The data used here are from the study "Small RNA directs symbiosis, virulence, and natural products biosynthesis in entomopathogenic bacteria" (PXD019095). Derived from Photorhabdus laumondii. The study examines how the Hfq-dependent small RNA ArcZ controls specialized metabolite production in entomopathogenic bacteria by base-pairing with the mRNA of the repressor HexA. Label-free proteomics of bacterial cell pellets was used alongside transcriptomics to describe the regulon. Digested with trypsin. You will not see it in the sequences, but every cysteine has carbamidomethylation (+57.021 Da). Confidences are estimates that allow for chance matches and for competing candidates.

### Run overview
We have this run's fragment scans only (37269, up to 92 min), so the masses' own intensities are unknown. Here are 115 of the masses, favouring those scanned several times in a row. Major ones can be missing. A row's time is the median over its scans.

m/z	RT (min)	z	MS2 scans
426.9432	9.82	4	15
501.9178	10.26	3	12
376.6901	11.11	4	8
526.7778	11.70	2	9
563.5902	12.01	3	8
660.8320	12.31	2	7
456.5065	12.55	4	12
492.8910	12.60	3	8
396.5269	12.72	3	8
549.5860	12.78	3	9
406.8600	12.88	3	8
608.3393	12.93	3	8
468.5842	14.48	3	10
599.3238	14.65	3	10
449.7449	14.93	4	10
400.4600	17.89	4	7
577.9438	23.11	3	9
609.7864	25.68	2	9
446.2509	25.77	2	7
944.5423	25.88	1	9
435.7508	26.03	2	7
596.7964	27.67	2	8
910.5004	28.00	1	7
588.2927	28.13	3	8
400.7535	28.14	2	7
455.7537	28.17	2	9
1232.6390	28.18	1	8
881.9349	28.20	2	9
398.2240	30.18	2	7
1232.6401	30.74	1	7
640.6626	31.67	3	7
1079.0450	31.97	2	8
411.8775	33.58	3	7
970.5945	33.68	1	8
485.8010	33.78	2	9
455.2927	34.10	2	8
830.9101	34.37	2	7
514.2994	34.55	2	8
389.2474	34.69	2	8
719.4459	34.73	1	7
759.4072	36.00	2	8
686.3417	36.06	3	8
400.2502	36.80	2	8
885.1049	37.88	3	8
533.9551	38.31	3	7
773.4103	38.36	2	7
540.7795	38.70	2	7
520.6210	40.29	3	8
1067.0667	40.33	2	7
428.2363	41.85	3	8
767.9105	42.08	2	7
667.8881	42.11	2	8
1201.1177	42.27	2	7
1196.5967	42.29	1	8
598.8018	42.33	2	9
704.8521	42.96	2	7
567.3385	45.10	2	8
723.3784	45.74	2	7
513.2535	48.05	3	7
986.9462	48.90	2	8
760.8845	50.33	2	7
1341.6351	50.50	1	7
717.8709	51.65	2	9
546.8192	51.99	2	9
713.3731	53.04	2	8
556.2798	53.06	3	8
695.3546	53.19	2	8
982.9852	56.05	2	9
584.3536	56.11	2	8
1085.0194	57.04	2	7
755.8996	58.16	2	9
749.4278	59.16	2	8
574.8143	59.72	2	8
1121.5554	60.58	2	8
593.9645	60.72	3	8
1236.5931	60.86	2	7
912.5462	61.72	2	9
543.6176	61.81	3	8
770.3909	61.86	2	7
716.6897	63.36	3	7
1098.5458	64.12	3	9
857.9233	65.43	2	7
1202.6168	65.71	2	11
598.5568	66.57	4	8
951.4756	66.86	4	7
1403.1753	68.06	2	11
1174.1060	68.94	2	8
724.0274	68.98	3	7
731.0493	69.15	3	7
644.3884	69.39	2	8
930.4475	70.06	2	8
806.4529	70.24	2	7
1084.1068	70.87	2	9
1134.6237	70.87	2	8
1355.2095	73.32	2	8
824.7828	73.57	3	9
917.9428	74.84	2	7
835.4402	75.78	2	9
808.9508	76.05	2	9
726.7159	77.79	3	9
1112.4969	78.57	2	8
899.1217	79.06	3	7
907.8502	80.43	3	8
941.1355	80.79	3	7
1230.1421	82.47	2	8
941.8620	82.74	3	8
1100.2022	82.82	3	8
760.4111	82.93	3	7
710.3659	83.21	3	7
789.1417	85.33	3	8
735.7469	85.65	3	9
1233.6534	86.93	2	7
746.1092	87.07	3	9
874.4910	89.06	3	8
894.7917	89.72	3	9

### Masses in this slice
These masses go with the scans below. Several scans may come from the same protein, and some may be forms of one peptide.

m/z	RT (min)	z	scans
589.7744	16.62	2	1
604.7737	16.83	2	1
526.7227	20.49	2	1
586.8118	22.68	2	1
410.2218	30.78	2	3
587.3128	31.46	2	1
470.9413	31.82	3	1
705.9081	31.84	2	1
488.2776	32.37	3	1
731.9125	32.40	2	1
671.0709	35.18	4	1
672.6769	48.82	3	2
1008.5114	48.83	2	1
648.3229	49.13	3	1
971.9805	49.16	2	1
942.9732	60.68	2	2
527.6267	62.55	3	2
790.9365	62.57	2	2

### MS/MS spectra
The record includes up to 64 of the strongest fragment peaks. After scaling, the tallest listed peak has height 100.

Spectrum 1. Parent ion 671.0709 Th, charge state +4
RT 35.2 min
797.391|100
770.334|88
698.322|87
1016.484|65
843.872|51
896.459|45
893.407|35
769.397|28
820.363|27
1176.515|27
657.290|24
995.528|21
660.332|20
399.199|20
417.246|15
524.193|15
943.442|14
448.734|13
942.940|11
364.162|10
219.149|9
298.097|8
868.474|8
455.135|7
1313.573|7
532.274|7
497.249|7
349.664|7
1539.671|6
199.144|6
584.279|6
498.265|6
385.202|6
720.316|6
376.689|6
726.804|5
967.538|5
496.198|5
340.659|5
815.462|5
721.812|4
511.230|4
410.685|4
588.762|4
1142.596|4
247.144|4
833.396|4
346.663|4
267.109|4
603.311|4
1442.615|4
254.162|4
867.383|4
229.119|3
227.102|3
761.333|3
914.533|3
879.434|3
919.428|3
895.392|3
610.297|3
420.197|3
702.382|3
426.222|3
Peak assignments:
* 417.246 = y3
* 532.274 = y4
* 603.311 = y5
* 660.332 = y6
* 820.363 = y7
* 410.685 = y7(2+)
* 919.428 = y8
* 1016.484 = y9
* 1176.515 = y10
* 588.762 = y10(2+)
* 1313.573 = y11
* 657.290 = y11(2+)
* 1442.615 = y12
* 721.812 = y12(2+)
* 1539.671 = y13
* 770.334 = y13(2+)
* 843.872 = y14(2+)
* 893.407 = y15(2+)
* 942.940 = y16(2+)
* 254.162 = b2
* 497.249 = b4
* 584.279 = b5
* 698.322 = b6
* 349.664 = b6(2+)
* 797.391 = b7
* 399.199 = b7(2+)
* 896.459 = b8
* 448.734 = b8(2+)
* 995.528 = b9
* 498.265 = b9(2+)
* 1142.596 = b10
* 833.396 = b14(2+)
* 761.333 = y13-H2O(2+)
* 340.659 = b6-H2O(2+)
* 879.434 = b8-NH3
* 769.397 = a7
* 868.474 = a8
* 967.538 = a9
* 199.144 = internal VV
* 219.149 = internal VF-CO
* 227.102 = internal PE
* 229.119 = internal DI
* 247.144 = internal VF
* 267.109 = internal EH
* 298.097 = internal HC
* 364.162 = internal PEH
* 511.230 = internal FPEH
* 524.193 = internal PEHC
* 720.316 = internal PEHCPV
* 943.442 = y16(2+)+i
Candidate peptides:
- RPQDSNVVVFPEHCPVCGADIER (prob. 0.99)
Source protein: DNA ligase (ligA, Q7MBH2)

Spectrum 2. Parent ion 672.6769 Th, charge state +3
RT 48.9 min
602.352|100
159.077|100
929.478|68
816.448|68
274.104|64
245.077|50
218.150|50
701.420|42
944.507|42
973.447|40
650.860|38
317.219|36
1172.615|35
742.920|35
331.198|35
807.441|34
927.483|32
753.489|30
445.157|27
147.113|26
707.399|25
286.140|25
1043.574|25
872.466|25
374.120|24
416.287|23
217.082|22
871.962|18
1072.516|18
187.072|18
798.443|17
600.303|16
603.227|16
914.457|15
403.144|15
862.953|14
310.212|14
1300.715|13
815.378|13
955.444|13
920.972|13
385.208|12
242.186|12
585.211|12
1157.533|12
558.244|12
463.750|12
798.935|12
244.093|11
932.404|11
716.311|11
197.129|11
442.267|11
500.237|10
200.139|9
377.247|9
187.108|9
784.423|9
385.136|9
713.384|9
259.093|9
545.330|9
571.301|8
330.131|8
Peak assignments:
* 147.113 = y1
* 218.150 = y2
* 317.219 = y3
* 416.287 = y4
* 545.330 = y5
* 602.352 = y6
* 701.420 = y7
* 816.448 = y8
* 944.507 = y9
* 1043.574 = y10
* 1172.615 = y11
* 1300.715 = y12
* 650.860 = y12(2+)
* 707.399 = y13(2+)
* 742.920 = y14(2+)
* 807.441 = y15(2+)
* 871.962 = y16(2+)
* 929.478 = y17(2+)
* 159.077 = b2
* 274.104 = b3
* 403.144 = b4
* 603.227 = b6
* 716.311 = b7
* 973.447 = b9
* 1072.516 = b10
* 200.139 = y2-H2O
* 798.443 = y8-H2O
* 927.483 = y9-NH3
* 463.750 = y9-H2O(2+)
* 798.935 = y15-NH3(2+)
* 862.953 = y16-H2O(2+)
* 920.972 = y17-NH3(2+)
* 385.136 = b4-H2O
* 585.211 = b6-H2O
* 955.444 = b9-H2O
* 187.072 = internal AD
* 217.082 = internal DE-CO
* 242.186 = internal LK
* 244.093 = internal QD
* 245.077 = internal DE
* 259.093 = internal EE
* 286.140 = internal VGE
* 330.131 = internal EEA
* 374.120 = internal DEE
* 385.208 = internal VGEV
* 442.267 = internal EALK
* 445.157 = internal ADEE
* 872.466 = y16(2+)+i
Candidate peptides:
- SADEEALKEVQDVGEVVAK (prob. 0.99)
Source protein: DNA ligase (ligA, Q7MBH2)

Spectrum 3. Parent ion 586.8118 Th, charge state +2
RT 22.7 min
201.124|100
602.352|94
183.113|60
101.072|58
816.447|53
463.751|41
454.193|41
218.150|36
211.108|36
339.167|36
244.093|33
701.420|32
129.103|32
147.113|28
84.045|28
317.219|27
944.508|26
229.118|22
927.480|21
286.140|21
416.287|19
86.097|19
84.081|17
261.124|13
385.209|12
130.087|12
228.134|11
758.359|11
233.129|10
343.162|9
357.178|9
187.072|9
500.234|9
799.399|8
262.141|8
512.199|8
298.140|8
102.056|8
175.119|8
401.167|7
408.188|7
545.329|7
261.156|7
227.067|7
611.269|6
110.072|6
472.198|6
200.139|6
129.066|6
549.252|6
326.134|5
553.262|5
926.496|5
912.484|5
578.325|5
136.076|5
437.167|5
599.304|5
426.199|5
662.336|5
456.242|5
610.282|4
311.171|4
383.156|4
Relative to scan 2, the neutral mass is about 843.40 Da lighter. Shared peaks include scan 2's y2, y3, y4, y5, y6, y7, y8 and y9. Moved by the same mass: scan 2's b10 to 229.118 (b2 here).
Peak assignments:
* 147.113 = y1
* 218.150 = y2
* 317.219 = y3
* 416.287 = y4
* 545.329 = y5
* 602.352 = y6
* 701.420 = y7
* 816.447 = y8
* 944.508 = y9
* 229.118 = b2
* 357.178 = b3
* 129.103 = y1-H2O
* 130.087 = y1-NH3
* 200.139 = y2-H2O
* 926.496 = y9-H2O
* 927.480 = y9-NH3
* 463.751 = y9-H2O(2+)
* 211.108 = b2-H2O
* 339.167 = b3-H2O
* 454.193 = b4-H2O
* 553.262 = b5-H2O
* 610.282 = b6-H2O
* 611.269 = b6-NH3
* 102.056 = a1
* 201.124 = a2
* 187.072 = internal GE
* 228.134 = internal VQ
* 244.093 = internal QD
* 286.140 = internal VGE
* 343.162 = internal VQD
* 385.209 = internal VGEV
* 401.167 = internal DVGE
* 84.045 = imm E-H2O
* 84.081 = imm K-NH3
* 101.072 = imm Q
Candidate peptides:
- EVQDVGEVVAK (prob. 0.99)
Source protein: DNA ligase (ligA, Q7MBH2)

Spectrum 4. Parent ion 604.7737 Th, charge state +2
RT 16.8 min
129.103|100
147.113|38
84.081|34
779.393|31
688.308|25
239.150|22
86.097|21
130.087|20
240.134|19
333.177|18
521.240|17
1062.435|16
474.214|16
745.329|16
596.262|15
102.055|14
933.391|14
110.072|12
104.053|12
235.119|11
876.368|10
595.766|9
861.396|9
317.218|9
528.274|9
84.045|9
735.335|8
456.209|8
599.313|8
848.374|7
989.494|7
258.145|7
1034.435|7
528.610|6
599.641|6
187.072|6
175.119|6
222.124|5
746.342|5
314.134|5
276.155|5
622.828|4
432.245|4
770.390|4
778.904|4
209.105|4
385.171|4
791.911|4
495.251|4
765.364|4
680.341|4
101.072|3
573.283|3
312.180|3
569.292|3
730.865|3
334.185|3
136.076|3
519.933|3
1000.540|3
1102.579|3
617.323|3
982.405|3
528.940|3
Peak assignments:
* 147.113 = y1
* 276.155 = y2
* 333.177 = y3
* 521.240 = y5
* 735.335 = y7
* 474.214 = b4
* 573.283 = b5
* 688.308 = b6
* 745.329 = b7
* 876.368 = b8
* 933.391 = b9
* 1062.435 = b10
* 129.103 = y1-H2O
* 130.087 = y1-NH3
* 258.145 = y2-H2O
* 1034.435 = y10-H2O
* 848.374 = a8
* 595.766 = p-H2O(2+)
* 596.262 = p-NH3(2+)
* 84.045 = imm E-H2O
* 84.081 = imm K-NH3
* 102.055 = imm E
* 104.053 = imm M
* 334.185 = y3+i
* 746.342 = b7+i
Candidate peptides:
- RAMDVDGMGEK (prob. 0.99)
Source protein: DNA ligase (ligA, Q7MBH2)

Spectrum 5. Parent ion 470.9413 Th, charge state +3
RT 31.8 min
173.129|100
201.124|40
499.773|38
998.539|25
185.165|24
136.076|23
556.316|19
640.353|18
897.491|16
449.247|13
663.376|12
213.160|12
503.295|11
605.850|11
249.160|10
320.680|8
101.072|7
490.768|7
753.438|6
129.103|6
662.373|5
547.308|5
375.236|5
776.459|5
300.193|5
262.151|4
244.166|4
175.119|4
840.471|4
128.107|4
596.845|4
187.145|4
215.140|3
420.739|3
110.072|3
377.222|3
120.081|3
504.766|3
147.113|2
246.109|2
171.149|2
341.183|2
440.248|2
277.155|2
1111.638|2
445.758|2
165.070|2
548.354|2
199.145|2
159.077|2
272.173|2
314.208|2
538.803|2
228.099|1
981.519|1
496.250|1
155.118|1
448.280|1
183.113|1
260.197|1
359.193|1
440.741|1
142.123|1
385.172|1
Peak assignments:
* 175.119 = y1
* 262.151 = y2
* 375.236 = y3
* 503.295 = y4
* 640.353 = y5
* 320.680 = y5(2+)
* 753.438 = y6
* 377.222 = y6(2+)
* 840.471 = y7
* 420.739 = y7(2+)
* 897.491 = y8
* 449.247 = y8(2+)
* 998.539 = y9
* 499.773 = y9(2+)
* 556.316 = y10(2+)
* 605.850 = y11(2+)
* 201.124 = b2
* 300.193 = b3
* 440.248 = y8-H2O(2+)
* 440.741 = y8-NH3(2+)
* 981.519 = y9-NH3
* 490.768 = y9-H2O(2+)
* 547.308 = y10-H2O(2+)
* 596.845 = y11-H2O(2+)
* 183.113 = b2-H2O
* 445.758 = b9-H2O(2+)
* 173.129 = a2
* 159.077 = internal TG
* 171.149 = internal VV-CO
* 185.165 = internal VL-CO
* 187.145 = internal LT-CO
* 199.145 = internal VV
* 213.160 = internal VL
* 215.140 = internal LT
* 228.099 = internal TGS-H2O
* 246.109 = internal TGS
* 314.208 = internal VLT
* 359.193 = internal LTGS
* 101.072 = imm Q
* 110.072 = imm H
Candidate peptides:
- TVVLTGSLHQLSR (prob. 0.99)
Source protein: DNA ligase (ligA, Q7MBH2)

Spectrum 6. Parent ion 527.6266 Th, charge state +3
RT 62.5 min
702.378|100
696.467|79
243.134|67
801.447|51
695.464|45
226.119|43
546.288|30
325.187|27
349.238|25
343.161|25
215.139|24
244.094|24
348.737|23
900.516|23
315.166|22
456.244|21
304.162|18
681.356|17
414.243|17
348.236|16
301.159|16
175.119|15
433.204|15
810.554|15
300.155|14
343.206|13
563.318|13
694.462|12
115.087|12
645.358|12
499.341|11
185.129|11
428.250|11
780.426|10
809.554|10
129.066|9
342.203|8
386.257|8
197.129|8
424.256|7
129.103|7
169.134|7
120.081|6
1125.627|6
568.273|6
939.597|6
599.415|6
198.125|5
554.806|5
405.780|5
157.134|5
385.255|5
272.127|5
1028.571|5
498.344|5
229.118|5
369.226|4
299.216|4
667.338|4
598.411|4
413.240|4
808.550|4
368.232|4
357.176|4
Peak assignments:
* 175.119 = y1
* 304.162 = y2
* 433.204 = y3
* 546.288 = y4
* 645.358 = y5
* 702.378 = y6
* 801.447 = y7
* 900.516 = y8
* 1028.571 = y9
* 1125.627 = y10
* 563.318 = y10(2+)
* 129.066 = b2
* 244.094 = b3
* 343.161 = b4
* 456.244 = b5
* 681.356 = b7
* 780.426 = b8
* 554.806 = y10-NH3(2+)
* 315.166 = a4
* 428.250 = a5
* 272.127 = internal GDV
* 325.187 = internal PQV
* 342.203 = internal VLE
* 424.256 = internal PQVV
Candidate peptides:
- AGDVIPQVVGVLEER (prob. 0.99)
Source protein: DNA ligase (ligA, Q7MBH2)

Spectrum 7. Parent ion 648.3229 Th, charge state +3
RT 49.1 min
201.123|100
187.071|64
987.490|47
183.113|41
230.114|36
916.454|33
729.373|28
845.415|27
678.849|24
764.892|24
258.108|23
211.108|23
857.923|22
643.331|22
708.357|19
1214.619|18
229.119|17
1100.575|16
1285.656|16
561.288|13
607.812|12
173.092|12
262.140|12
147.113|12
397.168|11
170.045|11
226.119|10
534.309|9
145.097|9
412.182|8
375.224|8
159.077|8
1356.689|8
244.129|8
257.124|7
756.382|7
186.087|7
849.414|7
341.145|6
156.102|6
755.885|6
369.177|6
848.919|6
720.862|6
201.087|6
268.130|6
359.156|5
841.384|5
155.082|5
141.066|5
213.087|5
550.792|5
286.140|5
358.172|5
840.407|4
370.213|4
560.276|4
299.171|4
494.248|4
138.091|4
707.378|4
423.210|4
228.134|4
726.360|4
Peak assignments:
* 147.113 = y1
* 262.140 = y2
* 375.224 = y3
* 561.288 = y5
* 708.357 = y6
* 845.415 = y7
* 423.210 = y7(2+)
* 916.454 = y8
* 987.490 = y9
* 494.248 = y9(2+)
* 1100.575 = y10
* 550.792 = y10(2+)
* 1214.619 = y11
* 607.812 = y11(2+)
* 1285.656 = y12
* 643.331 = y12(2+)
* 1356.689 = y13
* 678.849 = y13(2+)
* 729.373 = y14(2+)
* 764.892 = y15(2+)
* 857.923 = y17(2+)
* 229.119 = b2
* 286.140 = b3
* 244.129 = y2-H2O
* 720.862 = y14-NH3(2+)
* 755.885 = y15-H2O(2+)
* 756.382 = y15-NH3(2+)
* 848.919 = y17-H2O(2+)
* 849.414 = y17-NH3(2+)
* 211.108 = b2-H2O
* 268.130 = b3-H2O
* 397.168 = b4-H2O
* 201.123 = a2
* 145.097 = internal AT-CO
* 155.082 = internal AT-H2O
* 159.077 = internal GE-CO
* 173.092 = internal AT
* 186.087 = internal AN
* 187.071 = internal GE
* 201.087 = internal EA
* 228.134 = internal NL
* 257.124 = internal AAN
* 258.108 = internal GEA
* 299.171 = internal ANL
* 358.172 = internal TAAN
* 359.156 = internal GEAT
* 370.213 = internal AANL
Candidate peptides:
- EVGEATAANLAAHFGELDK (prob. 0.99)
Source protein: DNA ligase (ligA, Q7MBH2)

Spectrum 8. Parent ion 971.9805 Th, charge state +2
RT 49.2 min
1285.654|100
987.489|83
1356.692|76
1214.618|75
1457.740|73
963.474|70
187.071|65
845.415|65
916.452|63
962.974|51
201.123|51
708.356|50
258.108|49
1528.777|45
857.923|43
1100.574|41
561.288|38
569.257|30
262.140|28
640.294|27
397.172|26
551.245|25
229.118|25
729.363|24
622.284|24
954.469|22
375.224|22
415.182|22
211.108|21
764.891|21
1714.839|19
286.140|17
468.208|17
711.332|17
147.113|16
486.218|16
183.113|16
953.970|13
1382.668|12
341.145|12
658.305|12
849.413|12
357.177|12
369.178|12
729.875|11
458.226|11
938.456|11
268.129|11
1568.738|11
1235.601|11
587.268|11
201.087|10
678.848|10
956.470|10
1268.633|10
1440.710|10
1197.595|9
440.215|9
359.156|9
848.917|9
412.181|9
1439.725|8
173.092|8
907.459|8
The same neutral mass as scan 7, at another charge and at about the same time. Shared peaks include scan 7's y9, y10, y11, y12, y13, y13(2+), y15(2+) and y17(2+).
Peak assignments:
* 147.113 = y1
* 262.140 = y2
* 375.224 = y3
* 561.288 = y5
* 708.356 = y6
* 845.415 = y7
* 916.452 = y8
* 987.489 = y9
* 1100.574 = y10
* 1214.618 = y11
* 1285.654 = y12
* 1356.692 = y13
* 678.848 = y13(2+)
* 1457.740 = y14
* 1528.777 = y15
* 764.891 = y15(2+)
* 1714.839 = y17
* 857.923 = y17(2+)
* 907.459 = y18(2+)
* 229.118 = b2
* 286.140 = b3
* 415.182 = b4
* 486.218 = b5
* 587.268 = b6
* 658.305 = b7
* 956.470 = b10
* 1235.601 = b13
* 1382.668 = b14
* 1568.738 = b16
* 1197.595 = y11-NH3
* 1268.633 = y12-NH3
* 1440.710 = y14-NH3
* 848.917 = y17-H2O(2+)
* 849.413 = y17-NH3(2+)
* 211.108 = b2-H2O
* 268.129 = b3-H2O
* 397.172 = b4-H2O
* 468.208 = b5-H2O
* 569.257 = b6-H2O
* 640.294 = b7-H2O
* 711.332 = b8-H2O
* 938.456 = b10-H2O
* 201.123 = a2
* 458.226 = a5
* 962.974 = p-H2O(2+)
* 963.474 = p-NH3(2+)
* 173.092 = internal AT
* 187.071 = internal GE
* 201.087 = internal EA
* 258.108 = internal GEA
* 357.177 = internal VGEA
* 359.156 = internal GEAT
Candidate peptides:
- EVGEATAANLAAHFGELDK (prob. 0.99)
Source protein: DNA ligase (ligA, Q7MBH2)

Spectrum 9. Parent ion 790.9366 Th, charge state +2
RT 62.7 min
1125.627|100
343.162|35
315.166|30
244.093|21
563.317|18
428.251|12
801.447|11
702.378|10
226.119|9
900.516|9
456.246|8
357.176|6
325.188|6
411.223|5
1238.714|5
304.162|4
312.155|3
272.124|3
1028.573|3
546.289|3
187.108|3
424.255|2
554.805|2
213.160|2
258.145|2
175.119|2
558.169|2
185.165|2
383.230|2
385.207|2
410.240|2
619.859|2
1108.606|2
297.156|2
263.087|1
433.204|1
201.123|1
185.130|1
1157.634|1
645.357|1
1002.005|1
Same neutral mass as scan 6, in a different charge state and at about the same time. Recurring here: scan 6's y4, y5, y6, y7, y8, y9, y10 and y10(2+).
Peak assignments:
* 175.119 = y1
* 304.162 = y2
* 433.204 = y3
* 546.289 = y4
* 645.357 = y5
* 702.378 = y6
* 801.447 = y7
* 900.516 = y8
* 1028.573 = y9
* 1125.627 = y10
* 563.317 = y10(2+)
* 1238.714 = y11
* 619.859 = y11(2+)
* 244.093 = b3
* 343.162 = b4
* 456.246 = b5
* 1108.606 = y10-NH3
* 554.805 = y10-NH3(2+)
* 315.166 = a4
* 428.251 = a5
* 185.165 = internal VI-CO
* 213.160 = internal VI
* 226.119 = internal PQ
* 272.124 = internal GDV
* 325.188 = internal PQV
* 385.207 = internal GDVI
* 424.255 = internal PQVV
Candidate peptides:
- AGDVIPQVVGVLEER (prob. 0.99)
Source protein: DNA ligase (ligA, Q7MBH2)

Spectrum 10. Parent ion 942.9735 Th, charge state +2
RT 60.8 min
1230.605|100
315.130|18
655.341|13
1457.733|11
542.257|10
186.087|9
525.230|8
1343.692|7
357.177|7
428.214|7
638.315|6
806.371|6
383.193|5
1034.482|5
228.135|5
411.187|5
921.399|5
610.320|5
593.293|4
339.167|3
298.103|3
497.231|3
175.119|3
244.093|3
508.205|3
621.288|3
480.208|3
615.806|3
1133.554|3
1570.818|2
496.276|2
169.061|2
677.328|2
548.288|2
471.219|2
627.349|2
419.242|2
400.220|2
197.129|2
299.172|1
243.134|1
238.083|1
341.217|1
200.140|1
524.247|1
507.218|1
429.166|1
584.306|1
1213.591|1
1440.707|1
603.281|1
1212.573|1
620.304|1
Peak assignments:
* 175.119 = y1
* 419.242 = y3
* 548.288 = y4
* 677.328 = y5
* 806.371 = y6
* 921.399 = y7
* 1034.482 = y8
* 1133.554 = y9
* 1230.605 = y10
* 615.806 = y10(2+)
* 1343.692 = y11
* 1457.733 = y12
* 1570.818 = y13
* 186.087 = b2
* 315.130 = b3
* 428.214 = b4
* 542.257 = b5
* 655.341 = b6
* 1440.707 = y12-NH3
* 169.061 = b2-NH3
* 298.103 = b3-NH3
* 411.187 = b4-NH3
* 524.247 = b5-H2O
* 525.230 = b5-NH3
* 638.315 = b6-NH3
* 400.220 = a4
* 627.349 = a6
* 197.129 = internal PV
* 200.140 = internal LN-CO
* 228.135 = internal LN
* 243.134 = internal EL
* 244.093 = internal NE
* 339.167 = internal NEL-H2O
* 341.217 = internal LNI
* 357.177 = internal NEL
* 471.219 = internal NELN
Candidate peptides:
- ANELNIPVIDEEEMIR (prob. 0.99)
Source protein: DNA ligase (ligA, Q7MBH2)

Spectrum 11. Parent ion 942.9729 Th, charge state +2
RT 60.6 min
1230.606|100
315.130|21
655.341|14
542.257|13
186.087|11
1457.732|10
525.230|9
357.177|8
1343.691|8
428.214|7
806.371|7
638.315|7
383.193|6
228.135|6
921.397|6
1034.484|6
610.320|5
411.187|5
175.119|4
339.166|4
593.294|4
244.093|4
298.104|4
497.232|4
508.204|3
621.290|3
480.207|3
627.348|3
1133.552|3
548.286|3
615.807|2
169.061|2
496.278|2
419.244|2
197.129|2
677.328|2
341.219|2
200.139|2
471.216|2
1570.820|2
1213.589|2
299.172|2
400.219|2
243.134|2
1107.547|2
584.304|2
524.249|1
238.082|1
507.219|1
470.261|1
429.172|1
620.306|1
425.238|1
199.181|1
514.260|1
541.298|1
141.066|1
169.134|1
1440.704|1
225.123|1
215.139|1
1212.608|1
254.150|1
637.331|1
The same precursor as scan 10 and at about the same time. Shared peaks include that scan's y7, y8, y9, y10, y10(2+), y11, y12 and y13.
Peak assignments:
* 175.119 = y1
* 419.244 = y3
* 548.286 = y4
* 677.328 = y5
* 806.371 = y6
* 921.397 = y7
* 1034.484 = y8
* 1133.552 = y9
* 1230.606 = y10
* 615.807 = y10(2+)
* 1343.691 = y11
* 1457.732 = y12
* 1570.820 = y13
* 186.087 = b2
* 315.130 = b3
* 428.214 = b4
* 542.257 = b5
* 655.341 = b6
* 1440.704 = y12-NH3
* 169.061 = b2-NH3
* 298.104 = b3-NH3
* 411.187 = b4-NH3
* 524.249 = b5-H2O
* 525.230 = b5-NH3
* 637.331 = b6-H2O
* 638.315 = b6-NH3
* 400.219 = a4
* 514.260 = a5
* 627.348 = a6
* 169.134 = internal PV-CO
* 197.129 = internal PV
* 200.139 = internal LN-CO
* 215.139 = internal EL-CO
* 225.123 = internal EL-H2O
* 228.135 = internal LN
* 243.134 = internal EL
* 244.093 = internal NE
* 339.166 = internal NEL-H2O
* 341.219 = internal LNI
* 357.177 = internal NEL
* 425.238 = internal PVID
* 470.261 = internal ELNI
* 471.216 = internal NELN
Candidate peptides:
- ANELNIPVIDEEEMIR (prob. 0.99)
Source protein: DNA ligase (ligA, Q7MBH2)

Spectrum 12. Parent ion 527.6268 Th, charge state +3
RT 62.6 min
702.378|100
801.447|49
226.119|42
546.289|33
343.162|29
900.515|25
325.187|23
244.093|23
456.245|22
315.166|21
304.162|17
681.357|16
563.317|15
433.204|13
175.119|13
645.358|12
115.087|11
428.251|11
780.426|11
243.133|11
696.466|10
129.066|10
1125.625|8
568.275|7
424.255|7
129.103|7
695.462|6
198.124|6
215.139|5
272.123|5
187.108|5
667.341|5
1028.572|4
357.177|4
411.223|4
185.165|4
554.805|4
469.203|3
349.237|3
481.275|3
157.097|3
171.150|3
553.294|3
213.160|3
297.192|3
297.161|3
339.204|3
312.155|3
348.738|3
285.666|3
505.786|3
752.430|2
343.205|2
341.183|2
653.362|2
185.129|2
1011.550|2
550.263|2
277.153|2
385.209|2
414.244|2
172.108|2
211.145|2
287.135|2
Same neutral mass as scan 9, at another charge and at about the same time. Recurring here: that scan's y4, y5, y6, y7, y8, y9, y10 and y10(2+).
Peak assignments:
* 175.119 = y1
* 304.162 = y2
* 433.204 = y3
* 546.289 = y4
* 645.358 = y5
* 702.378 = y6
* 801.447 = y7
* 900.515 = y8
* 1028.572 = y9
* 1125.625 = y10
* 563.317 = y10(2+)
* 129.066 = b2
* 244.093 = b3
* 343.162 = b4
* 456.245 = b5
* 553.294 = b6
* 681.357 = b7
* 780.426 = b8
* 287.135 = y2-NH3
* 1011.550 = y9-NH3
* 505.786 = y9-H2O(2+)
* 554.805 = y10-NH3(2+)
* 315.166 = a4
* 428.251 = a5
* 653.362 = a7
* 752.430 = a8
* 129.103 = internal VG-CO
* 157.097 = internal VG
* 185.165 = internal VI-CO
* 198.124 = internal PQ-CO
* 211.145 = internal IP
* 213.160 = internal VI
* 215.139 = internal LE-CO
* 226.119 = internal PQ
* 243.133 = internal LE
* 272.123 = internal GDV
* 325.187 = internal PQV
* 339.204 = internal IPQ
* 385.209 = internal GDVI
* 424.255 = internal PQVV
* 481.275 = internal PQVVG
Candidate peptides:
- AGDVIPQVVGVLEER (prob. 0.99)
Source protein: DNA ligase (ligA, Q7MBH2)

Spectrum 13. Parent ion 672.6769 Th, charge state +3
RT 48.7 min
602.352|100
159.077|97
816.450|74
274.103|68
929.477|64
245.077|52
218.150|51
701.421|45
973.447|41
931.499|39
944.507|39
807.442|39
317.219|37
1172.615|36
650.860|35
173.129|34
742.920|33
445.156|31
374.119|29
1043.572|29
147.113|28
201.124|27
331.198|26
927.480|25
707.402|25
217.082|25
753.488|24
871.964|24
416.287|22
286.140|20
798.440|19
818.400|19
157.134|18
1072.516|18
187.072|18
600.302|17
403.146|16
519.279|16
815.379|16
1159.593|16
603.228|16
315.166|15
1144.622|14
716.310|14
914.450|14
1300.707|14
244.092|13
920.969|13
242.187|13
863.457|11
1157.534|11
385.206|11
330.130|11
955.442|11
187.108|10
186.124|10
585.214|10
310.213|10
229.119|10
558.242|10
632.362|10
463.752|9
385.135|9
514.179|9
Same precursor as scan 2 and at about the same time. Shared peaks include that scan's y11, y12, y12(2+), y13(2+), y14(2+), y15(2+), y16(2+) and y17(2+).
Peak assignments:
* 147.113 = y1
* 218.150 = y2
* 317.219 = y3
* 416.287 = y4
* 602.352 = y6
* 701.421 = y7
* 816.450 = y8
* 944.507 = y9
* 1043.572 = y10
* 1172.615 = y11
* 1300.707 = y12
* 650.860 = y12(2+)
* 707.402 = y13(2+)
* 742.920 = y14(2+)
* 807.442 = y15(2+)
* 871.964 = y16(2+)
* 929.477 = y17(2+)
* 159.077 = b2
* 274.103 = b3
* 403.146 = b4
* 603.228 = b6
* 716.310 = b7
* 973.447 = b9
* 1072.516 = b10
* 201.124 = y2-NH3
* 798.440 = y8-H2O
* 927.480 = y9-NH3
* 463.752 = y9-H2O(2+)
* 863.457 = y16-NH3(2+)
* 920.969 = y17-NH3(2+)
* 385.135 = b4-H2O
* 514.179 = b5-H2O
* 585.214 = b6-H2O
* 955.442 = b9-H2O
* 187.072 = internal AD
* 217.082 = internal DE-CO
* 229.119 = internal EV
* 242.187 = internal LK
* 244.092 = internal QD
* 245.077 = internal DE
* 286.140 = internal VGE
* 330.130 = internal EEA
* 374.119 = internal DEE
* 385.206 = internal VGEV
* 445.156 = internal ADEE
Candidate peptides:
- SADEEALKEVQDVGEVVAK (prob. 0.99)
Source protein: DNA ligase (ligA, Q7MBH2)

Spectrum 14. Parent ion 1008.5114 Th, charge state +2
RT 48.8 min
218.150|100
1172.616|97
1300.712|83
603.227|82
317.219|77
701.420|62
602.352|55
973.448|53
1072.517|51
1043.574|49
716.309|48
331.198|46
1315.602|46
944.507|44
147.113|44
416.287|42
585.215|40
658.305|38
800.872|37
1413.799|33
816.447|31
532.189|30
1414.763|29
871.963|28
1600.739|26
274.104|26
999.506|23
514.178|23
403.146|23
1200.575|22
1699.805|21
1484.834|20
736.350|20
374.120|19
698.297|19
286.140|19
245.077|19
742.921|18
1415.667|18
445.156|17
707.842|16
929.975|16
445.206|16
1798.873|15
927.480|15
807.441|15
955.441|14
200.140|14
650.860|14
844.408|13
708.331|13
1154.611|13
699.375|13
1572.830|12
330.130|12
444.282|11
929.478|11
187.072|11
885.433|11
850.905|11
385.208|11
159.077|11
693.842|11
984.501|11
The same neutral mass as scan 2, at another charge and at about the same time. The peaks in common include that scan's y10, y11, y12, y12(2+), y14(2+), y15(2+), y16(2+) and y17(2+).
Peak assignments:
* 147.113 = y1
* 218.150 = y2
* 317.219 = y3
* 416.287 = y4
* 602.352 = y6
* 701.420 = y7
* 816.447 = y8
* 944.507 = y9
* 1043.574 = y10
* 1172.616 = y11
* 1300.712 = y12
* 650.860 = y12(2+)
* 1413.799 = y13
* 1484.834 = y14
* 742.921 = y14(2+)
* 807.441 = y15(2+)
* 871.963 = y16(2+)
* 929.478 = y17(2+)
* 159.077 = b2
* 274.104 = b3
* 403.146 = b4
* 532.189 = b5
* 603.227 = b6
* 716.309 = b7
* 844.408 = b8
* 973.448 = b9
* 1072.517 = b10
* 1200.575 = b11
* 1315.602 = b12
* 658.305 = b12(2+)
* 707.842 = b13(2+)
* 736.350 = b14(2+)
* 1600.739 = b15
* 800.872 = b15(2+)
* 1699.805 = b16
* 1798.873 = b17
* 200.140 = y2-H2O
* 927.480 = y9-NH3
* 1154.611 = y11-H2O
* 514.178 = b5-H2O
* 585.215 = b6-H2O
* 698.297 = b7-H2O
* 955.441 = b9-H2O
* 999.506 = p-H2O(2+)
* 187.072 = internal AD
* 245.077 = internal DE
* 286.140 = internal VGE
* 330.130 = internal EEA
* 374.120 = internal DEE
* 385.208 = internal VGEV
* 445.156 = internal ADEE
* 929.975 = y17(2+)+i
Candidate peptides:
- SADEEALKEVQDVGEVVAK (prob. 0.99)
Source protein: DNA ligase (ligA, Q7MBH2)

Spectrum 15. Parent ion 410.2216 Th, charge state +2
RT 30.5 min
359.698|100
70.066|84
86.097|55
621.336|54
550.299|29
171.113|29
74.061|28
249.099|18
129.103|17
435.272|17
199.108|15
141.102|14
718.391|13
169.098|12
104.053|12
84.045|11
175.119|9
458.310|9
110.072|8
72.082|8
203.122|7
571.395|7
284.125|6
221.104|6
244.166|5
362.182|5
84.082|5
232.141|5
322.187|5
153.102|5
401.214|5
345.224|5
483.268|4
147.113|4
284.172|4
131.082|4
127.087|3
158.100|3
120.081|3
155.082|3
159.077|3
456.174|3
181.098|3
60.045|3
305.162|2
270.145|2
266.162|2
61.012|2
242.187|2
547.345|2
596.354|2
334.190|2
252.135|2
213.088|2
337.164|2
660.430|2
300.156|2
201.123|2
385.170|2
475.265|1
Peak assignments:
* 175.119 = y1
* 322.187 = y2
* 435.272 = y3
* 550.299 = y4
* 621.336 = y5
* 718.391 = y6
* 359.698 = y6(2+)
* 199.108 = b2
* 270.145 = b3
* 385.170 = b4
* 305.162 = y2-NH3
* 181.098 = b2-H2O
* 252.135 = b3-H2O
* 74.061 = a1
* 171.113 = a2
* 401.214 = p-H2O(2+)
* 141.102 = internal PA-CO
* 169.098 = internal PA
* 284.125 = internal PAD
* 300.156 = internal ADL
* 70.066 = imm P
* 86.097 = imm L/I
* 120.081 = imm F
Candidate peptides:
- TPADLFR (prob. 0.99)
Source protein: DNA ligase (ligA, Q7MBH2)

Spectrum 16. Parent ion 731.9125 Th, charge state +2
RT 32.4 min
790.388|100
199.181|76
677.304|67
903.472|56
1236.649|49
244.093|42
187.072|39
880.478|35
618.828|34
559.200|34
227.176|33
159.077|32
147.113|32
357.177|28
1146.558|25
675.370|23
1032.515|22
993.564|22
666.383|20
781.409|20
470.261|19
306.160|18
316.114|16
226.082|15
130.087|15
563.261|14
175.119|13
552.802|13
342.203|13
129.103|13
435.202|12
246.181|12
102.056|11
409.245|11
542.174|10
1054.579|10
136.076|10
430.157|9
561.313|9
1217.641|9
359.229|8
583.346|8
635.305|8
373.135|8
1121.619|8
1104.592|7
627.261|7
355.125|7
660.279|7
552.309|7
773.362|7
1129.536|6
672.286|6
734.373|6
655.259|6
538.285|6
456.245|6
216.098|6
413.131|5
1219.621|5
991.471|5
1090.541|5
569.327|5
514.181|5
Peak assignments:
* 147.113 = y1
* 246.181 = y2
* 409.245 = y3
* 538.285 = y4
* 666.383 = y5
* 781.409 = y6
* 880.478 = y7
* 993.564 = y8
* 1121.619 = y9
* 561.313 = y9(2+)
* 1236.649 = y10
* 618.828 = y10(2+)
* 675.370 = y11(2+)
* 227.176 = b2
* 342.203 = b3
* 470.261 = b4
* 583.346 = b5
* 1054.579 = b9
* 1217.641 = b10
* 129.103 = y1-H2O
* 130.087 = y1-NH3
* 1104.592 = y9-NH3
* 552.309 = y9-H2O(2+)
* 552.802 = y9-NH3(2+)
* 1219.621 = y10-NH3
* 199.181 = a2
* 216.098 = internal DQ-CO
* 244.093 = internal DQ
* 357.177 = internal IDQ
* 456.245 = internal DQLV
* 102.056 = imm E
* 136.076 = imm Y
Candidate peptides:
- IIDQLVDKEYVK (prob. 0.99)
Source protein: DNA ligase (ligA, Q7MBH2)
Probably co-isolated: DAENEIINQEMR/2 at m/z 731.34, with y1 175.119, b2 187.072, y2 306.160, b3 316.114, b4 430.157, y3 435.202, b5 559.200, y4 563.261, b6 672.286, y5 677.304, y6 790.388, y7 903.472, y8 1032.515, y9 1146.558

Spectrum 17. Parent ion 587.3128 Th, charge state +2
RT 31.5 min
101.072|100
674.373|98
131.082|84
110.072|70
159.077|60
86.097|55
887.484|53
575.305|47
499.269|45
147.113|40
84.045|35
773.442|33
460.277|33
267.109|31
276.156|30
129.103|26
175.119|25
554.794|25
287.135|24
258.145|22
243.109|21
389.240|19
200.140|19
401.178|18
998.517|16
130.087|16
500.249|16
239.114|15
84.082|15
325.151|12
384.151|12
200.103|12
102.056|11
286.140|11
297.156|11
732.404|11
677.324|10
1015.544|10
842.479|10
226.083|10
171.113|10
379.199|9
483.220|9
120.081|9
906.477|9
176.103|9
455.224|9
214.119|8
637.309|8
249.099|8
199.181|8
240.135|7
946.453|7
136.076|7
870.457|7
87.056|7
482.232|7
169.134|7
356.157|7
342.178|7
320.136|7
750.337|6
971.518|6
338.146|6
Peak assignments:
* 147.113 = y1
* 276.156 = y2
* 389.240 = y3
* 460.277 = y4
* 575.305 = y5
* 674.373 = y6
* 773.442 = y7
* 887.484 = y8
* 1015.544 = y9
* 159.077 = b2
* 287.135 = b3
* 401.178 = b4
* 500.249 = b5
* 129.103 = y1-H2O
* 130.087 = y1-NH3
* 258.145 = y2-H2O
* 870.457 = y8-NH3
* 998.517 = y9-NH3
* 499.269 = y9-H2O(2+)
* 384.151 = b4-NH3
* 482.232 = b5-H2O
* 483.220 = b5-NH3
* 131.082 = a2
* 200.103 = internal AQ
* 214.119 = internal NV
* 243.109 = internal QN
* 286.140 = internal VDA
* 342.178 = internal QNV
* 84.045 = imm E-H2O
* 84.082 = imm K-NH3
* 86.097 = imm L/I
* 87.056 = imm N
* 101.072 = imm Q
* 102.056 = imm E
Candidate peptides:
- SAQNVVDALEK (prob. 0.99)
Source protein: DNA ligase (ligA, Q7MBH2)

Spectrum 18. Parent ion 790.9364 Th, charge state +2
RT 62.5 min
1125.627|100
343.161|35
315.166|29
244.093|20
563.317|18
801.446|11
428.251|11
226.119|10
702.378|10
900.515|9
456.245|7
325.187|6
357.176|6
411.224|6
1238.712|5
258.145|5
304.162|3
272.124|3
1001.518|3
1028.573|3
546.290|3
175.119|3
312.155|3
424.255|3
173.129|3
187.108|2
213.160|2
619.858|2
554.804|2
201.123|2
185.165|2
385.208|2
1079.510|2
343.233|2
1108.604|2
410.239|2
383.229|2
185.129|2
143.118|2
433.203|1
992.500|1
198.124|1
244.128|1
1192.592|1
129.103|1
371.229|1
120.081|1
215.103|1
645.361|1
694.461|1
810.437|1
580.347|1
Same neutral mass as scan 6, in a different charge state and at about the same time. Recurring here: that scan's y4, y5, y6, y7, y8, y9, y10 and y10(2+).
Peak assignments:
* 175.119 = y1
* 304.162 = y2
* 433.203 = y3
* 546.290 = y4
* 645.361 = y5
* 702.378 = y6
* 801.446 = y7
* 900.515 = y8
* 1028.573 = y9
* 1125.627 = y10
* 563.317 = y10(2+)
* 1238.712 = y11
* 619.858 = y11(2+)
* 244.093 = b3
* 343.161 = b4
* 456.245 = b5
* 1108.604 = y10-NH3
* 554.804 = y10-NH3(2+)
* 315.166 = a4
* 428.251 = a5
* 185.165 = internal VI-CO
* 187.108 = internal DV-CO
* 198.124 = internal PQ-CO
* 213.160 = internal VI
* 215.103 = internal DV
* 226.119 = internal PQ
* 272.124 = internal GDV
* 325.187 = internal PQV
* 385.208 = internal GDVI
* 424.255 = internal PQVV
* 580.347 = internal PQVVGV
Candidate peptides:
- AGDVIPQVVGVLEER (prob. 0.99)
Source protein: DNA ligase (ligA, Q7MBH2)
Probably co-isolated: SLGIPLDKDQLLSGVQDAFNNK/3 at m/z 791.42, with b2 201.123, b3 258.145, b4 371.229, y10 1079.510, y11 1192.592

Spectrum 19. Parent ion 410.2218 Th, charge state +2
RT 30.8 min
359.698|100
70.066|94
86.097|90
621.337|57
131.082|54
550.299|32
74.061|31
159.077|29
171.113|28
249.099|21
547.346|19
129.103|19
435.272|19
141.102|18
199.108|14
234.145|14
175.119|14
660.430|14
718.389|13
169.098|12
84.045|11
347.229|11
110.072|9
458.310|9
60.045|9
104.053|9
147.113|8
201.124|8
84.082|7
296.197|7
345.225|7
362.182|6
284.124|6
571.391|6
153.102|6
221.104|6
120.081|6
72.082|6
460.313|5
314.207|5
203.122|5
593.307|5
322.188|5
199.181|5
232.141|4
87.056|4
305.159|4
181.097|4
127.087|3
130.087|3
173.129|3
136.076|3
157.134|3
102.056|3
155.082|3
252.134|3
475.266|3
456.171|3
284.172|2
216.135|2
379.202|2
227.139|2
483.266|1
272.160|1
Same precursor as scan 15 and at about the same time. Shared peaks include scan 15's b2, y1, y2, y3, y4, y5, y6 and y6(2+).
Peak assignments:
* 175.119 = y1
* 322.188 = y2
* 435.272 = y3
* 550.299 = y4
* 621.337 = y5
* 718.389 = y6
* 359.698 = y6(2+)
* 199.108 = b2
* 305.159 = y2-NH3
* 181.097 = b2-H2O
* 252.134 = b3-H2O
* 74.061 = a1
* 171.113 = a2
* 141.102 = internal PA-CO
* 169.098 = internal PA
* 284.124 = internal PAD
* 70.066 = imm P
* 86.097 = imm L/I
* 120.081 = imm F
Candidate peptides:
- TPADLFR (prob. 0.99)
Source protein: DNA ligase (ligA, Q7MBH2)
Probably co-isolated: SALSIISK/2 at m/z 409.75, with y1 147.113, b2 159.077, y2 234.145, b3 272.160, y3 347.229, y4 460.313, y5 547.346, y6 660.430

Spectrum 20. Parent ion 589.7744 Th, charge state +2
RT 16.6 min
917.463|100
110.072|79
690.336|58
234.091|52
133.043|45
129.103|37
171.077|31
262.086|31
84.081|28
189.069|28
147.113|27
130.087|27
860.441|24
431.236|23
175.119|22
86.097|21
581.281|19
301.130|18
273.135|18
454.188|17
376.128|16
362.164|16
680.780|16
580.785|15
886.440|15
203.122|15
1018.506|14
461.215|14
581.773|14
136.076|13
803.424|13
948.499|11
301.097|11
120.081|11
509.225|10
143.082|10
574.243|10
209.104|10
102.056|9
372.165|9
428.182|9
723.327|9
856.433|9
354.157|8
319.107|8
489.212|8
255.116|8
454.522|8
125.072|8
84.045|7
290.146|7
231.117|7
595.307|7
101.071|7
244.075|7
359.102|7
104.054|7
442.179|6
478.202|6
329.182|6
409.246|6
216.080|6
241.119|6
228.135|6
Peak assignments:
* 175.119 = y1
* 431.236 = y4
* 690.336 = y6
* 803.424 = y7
* 860.441 = y8
* 917.463 = y9
* 1018.506 = y10
* 262.086 = b2
* 319.107 = b3
* 376.128 = b4
* 489.212 = b5
* 574.243 = y5-NH3
* 244.075 = b2-H2O
* 301.097 = b3-H2O
* 133.043 = a1
* 234.091 = a2
* 461.215 = a5
* 228.135 = internal GGL
* 329.182 = internal TGGL
* 84.045 = imm Q-NH3
* 86.097 = imm L/I
* 101.071 = imm Q
Candidate peptides:
- CTGGLVCGAQR (prob. 0.99)
Source protein: DNA ligase (ligA, Q7MBH2)

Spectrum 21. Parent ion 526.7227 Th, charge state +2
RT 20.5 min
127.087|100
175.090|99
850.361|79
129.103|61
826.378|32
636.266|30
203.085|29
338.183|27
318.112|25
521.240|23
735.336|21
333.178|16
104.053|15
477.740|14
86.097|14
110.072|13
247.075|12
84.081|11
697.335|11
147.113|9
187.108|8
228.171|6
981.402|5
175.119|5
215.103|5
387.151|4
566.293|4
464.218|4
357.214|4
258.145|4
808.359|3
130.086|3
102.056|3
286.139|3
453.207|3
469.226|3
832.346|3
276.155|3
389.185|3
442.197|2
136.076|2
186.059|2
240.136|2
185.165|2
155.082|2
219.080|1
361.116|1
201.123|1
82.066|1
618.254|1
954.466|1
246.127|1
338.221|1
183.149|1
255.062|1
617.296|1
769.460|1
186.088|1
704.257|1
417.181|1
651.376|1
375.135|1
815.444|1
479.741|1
Against scan 4, this peptide measures about 156.10 Da lighter. Recurring here: scan 4's y1, y2, y3, y5 and y7. Moved by the same mass: that scan's b4 to 318.112 (b3 here), b5 to 417.181 (b4 here).
Peak assignments:
* 147.113 = y1
* 276.155 = y2
* 333.178 = y3
* 464.218 = y4
* 521.240 = y5
* 636.266 = y6
* 735.336 = y7
* 850.361 = y8
* 981.402 = y9
* 203.085 = b2
* 318.112 = b3
* 417.181 = b4
* 129.103 = y1-H2O
* 130.086 = y1-NH3
* 258.145 = y2-H2O
* 618.254 = y6-H2O
* 832.346 = y8-H2O
* 175.090 = a2
* 389.185 = a4
* 187.108 = internal DV-CO
* 215.103 = internal DV
* 219.080 = internal MD-CO
* 247.075 = internal MD
* 361.116 = internal DGMG
* 375.135 = internal GMGE
* 387.151 = internal DVDG
* 84.081 = imm K-NH3
* 102.056 = imm E
* 104.053 = imm M
Candidate peptides:
- AMDVDGMGEK (prob. 0.99)
Source protein: DNA ligase (ligA, Q7MBH2)

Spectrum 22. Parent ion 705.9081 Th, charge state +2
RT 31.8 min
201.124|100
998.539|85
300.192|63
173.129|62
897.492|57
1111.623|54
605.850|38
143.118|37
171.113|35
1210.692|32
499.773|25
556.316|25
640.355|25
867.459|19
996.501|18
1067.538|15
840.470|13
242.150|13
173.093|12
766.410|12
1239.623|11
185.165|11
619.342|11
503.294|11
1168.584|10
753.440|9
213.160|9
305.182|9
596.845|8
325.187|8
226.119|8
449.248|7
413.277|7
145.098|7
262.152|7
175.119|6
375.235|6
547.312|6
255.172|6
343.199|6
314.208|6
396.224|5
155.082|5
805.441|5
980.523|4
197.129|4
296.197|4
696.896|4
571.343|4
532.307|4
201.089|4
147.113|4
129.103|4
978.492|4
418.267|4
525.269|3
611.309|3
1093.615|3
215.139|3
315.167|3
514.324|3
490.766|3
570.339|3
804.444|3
Same neutral mass as scan 5, at another charge and at about the same time. Shared peaks include scan 5's y6, y7, y8, y8(2+), y9, y9(2+), y10(2+) and y11(2+).
Peak assignments:
* 175.119 = y1
* 262.152 = y2
* 375.235 = y3
* 503.294 = y4
* 640.355 = y5
* 753.440 = y6
* 840.470 = y7
* 897.492 = y8
* 449.248 = y8(2+)
* 998.539 = y9
* 499.773 = y9(2+)
* 1111.623 = y10
* 556.316 = y10(2+)
* 1210.692 = y11
* 605.850 = y11(2+)
* 201.124 = b2
* 300.192 = b3
* 413.277 = b4
* 514.324 = b5
* 571.343 = b6
* 980.523 = y9-H2O
* 490.766 = y9-H2O(2+)
* 1093.615 = y10-H2O
* 547.312 = y10-H2O(2+)
* 596.845 = y11-H2O(2+)
* 173.129 = a2
* 696.896 = p-H2O(2+)
* 185.165 = internal VL-CO
* 197.129 = internal LT-H2O
* 213.160 = internal VL
* 215.139 = internal LT
* 242.150 = internal QL
* 296.197 = internal VLT-H2O
* 314.208 = internal VLT
Candidate peptides:
- TVVLTGSLHQLSR (prob. 0.99)
Source protein: DNA ligase (ligA, Q7MBH2)

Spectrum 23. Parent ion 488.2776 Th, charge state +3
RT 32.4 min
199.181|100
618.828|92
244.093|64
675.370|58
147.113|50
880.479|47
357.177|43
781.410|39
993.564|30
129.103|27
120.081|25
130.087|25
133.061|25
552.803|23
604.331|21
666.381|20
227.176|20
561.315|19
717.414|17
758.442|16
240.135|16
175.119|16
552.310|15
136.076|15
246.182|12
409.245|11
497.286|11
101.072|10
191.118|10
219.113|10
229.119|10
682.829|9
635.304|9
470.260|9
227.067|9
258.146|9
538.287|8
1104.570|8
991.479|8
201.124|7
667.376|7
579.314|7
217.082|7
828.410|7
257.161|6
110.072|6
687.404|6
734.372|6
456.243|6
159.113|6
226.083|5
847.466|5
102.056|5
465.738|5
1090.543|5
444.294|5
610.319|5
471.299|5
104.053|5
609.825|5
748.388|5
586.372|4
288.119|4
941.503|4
The same neutral mass as scan 16, at another charge and at about the same time. Shared peaks include that scan's y4, y5, y6, y7, y8, y9(2+), y10(2+) and y11(2+).
Peak assignments:
* 147.113 = y1
* 246.182 = y2
* 409.245 = y3
* 538.287 = y4
* 666.381 = y5
* 781.410 = y6
* 880.479 = y7
* 993.564 = y8
* 497.286 = y8(2+)
* 561.315 = y9(2+)
* 618.828 = y10(2+)
* 675.370 = y11(2+)
* 227.176 = b2
* 470.260 = b4
* 129.103 = y1-H2O
* 130.087 = y1-NH3
* 552.310 = y9-H2O(2+)
* 552.803 = y9-NH3(2+)
* 609.825 = y10-H2O(2+)
* 610.319 = y10-NH3(2+)
* 199.181 = a2
* 201.124 = internal ID-CO
* 229.119 = internal ID
* 240.135 = internal KE-H2O
* 244.093 = internal DQ
* 258.146 = internal KE
* 357.177 = internal IDQ
* 456.243 = internal DQLV
* 101.072 = imm Q
* 102.056 = imm E
* 136.076 = imm Y
* 667.376 = y5+i
Candidate peptides:
- IIDQLVDKEYVK (prob. 0.99)
Source protein: DNA ligase (ligA, Q7MBH2)

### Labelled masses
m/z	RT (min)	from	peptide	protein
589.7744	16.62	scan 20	CTGGLVCGAQR	ligA
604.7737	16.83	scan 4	RAMDVDGMGEK	ligA
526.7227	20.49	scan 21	AMDVDGMGEK	ligA
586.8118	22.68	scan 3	EVQDVGEVVAK	ligA
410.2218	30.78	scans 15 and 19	TPADLFR	ligA
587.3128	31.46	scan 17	SAQNVVDALEK	ligA
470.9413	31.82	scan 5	TVVLTGSLHQLSR	ligA
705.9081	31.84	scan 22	TVVLTGSLHQLSR	ligA
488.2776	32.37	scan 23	IIDQLVDKEYVK	ligA
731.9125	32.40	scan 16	IIDQLVDKEYVK	ligA
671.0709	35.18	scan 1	RPQDSNVVVFPEHCPVCGADIER	ligA
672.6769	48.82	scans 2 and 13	SADEEALKEVQDVGEVVAK	ligA
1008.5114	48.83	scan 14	SADEEALKEVQDVGEVVAK	ligA
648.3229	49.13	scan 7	EVGEATAANLAAHFGELDK	ligA
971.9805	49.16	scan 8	EVGEATAANLAAHFGELDK	ligA
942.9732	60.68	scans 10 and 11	ANELNIPVIDEEEMIR	ligA
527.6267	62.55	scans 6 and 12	AGDVIPQVVGVLEER	ligA
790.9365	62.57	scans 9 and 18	AGDVIPQVVGVLEER	ligA

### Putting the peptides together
- Scans 1, 2, 3, 4, 5, 6, 7, 8, 9, 10, 11, 12, 13, 14, 15, 16, 17, 18, 19, 20, 21, 22 and 23: 13 peptides of DNA ligase (ligA, Q7MBH2). These scans cover residues 380-417, 426-436, 447-476, 492-502, 519-537, 540-558, 603-615 and 653-668 of its 672 residues.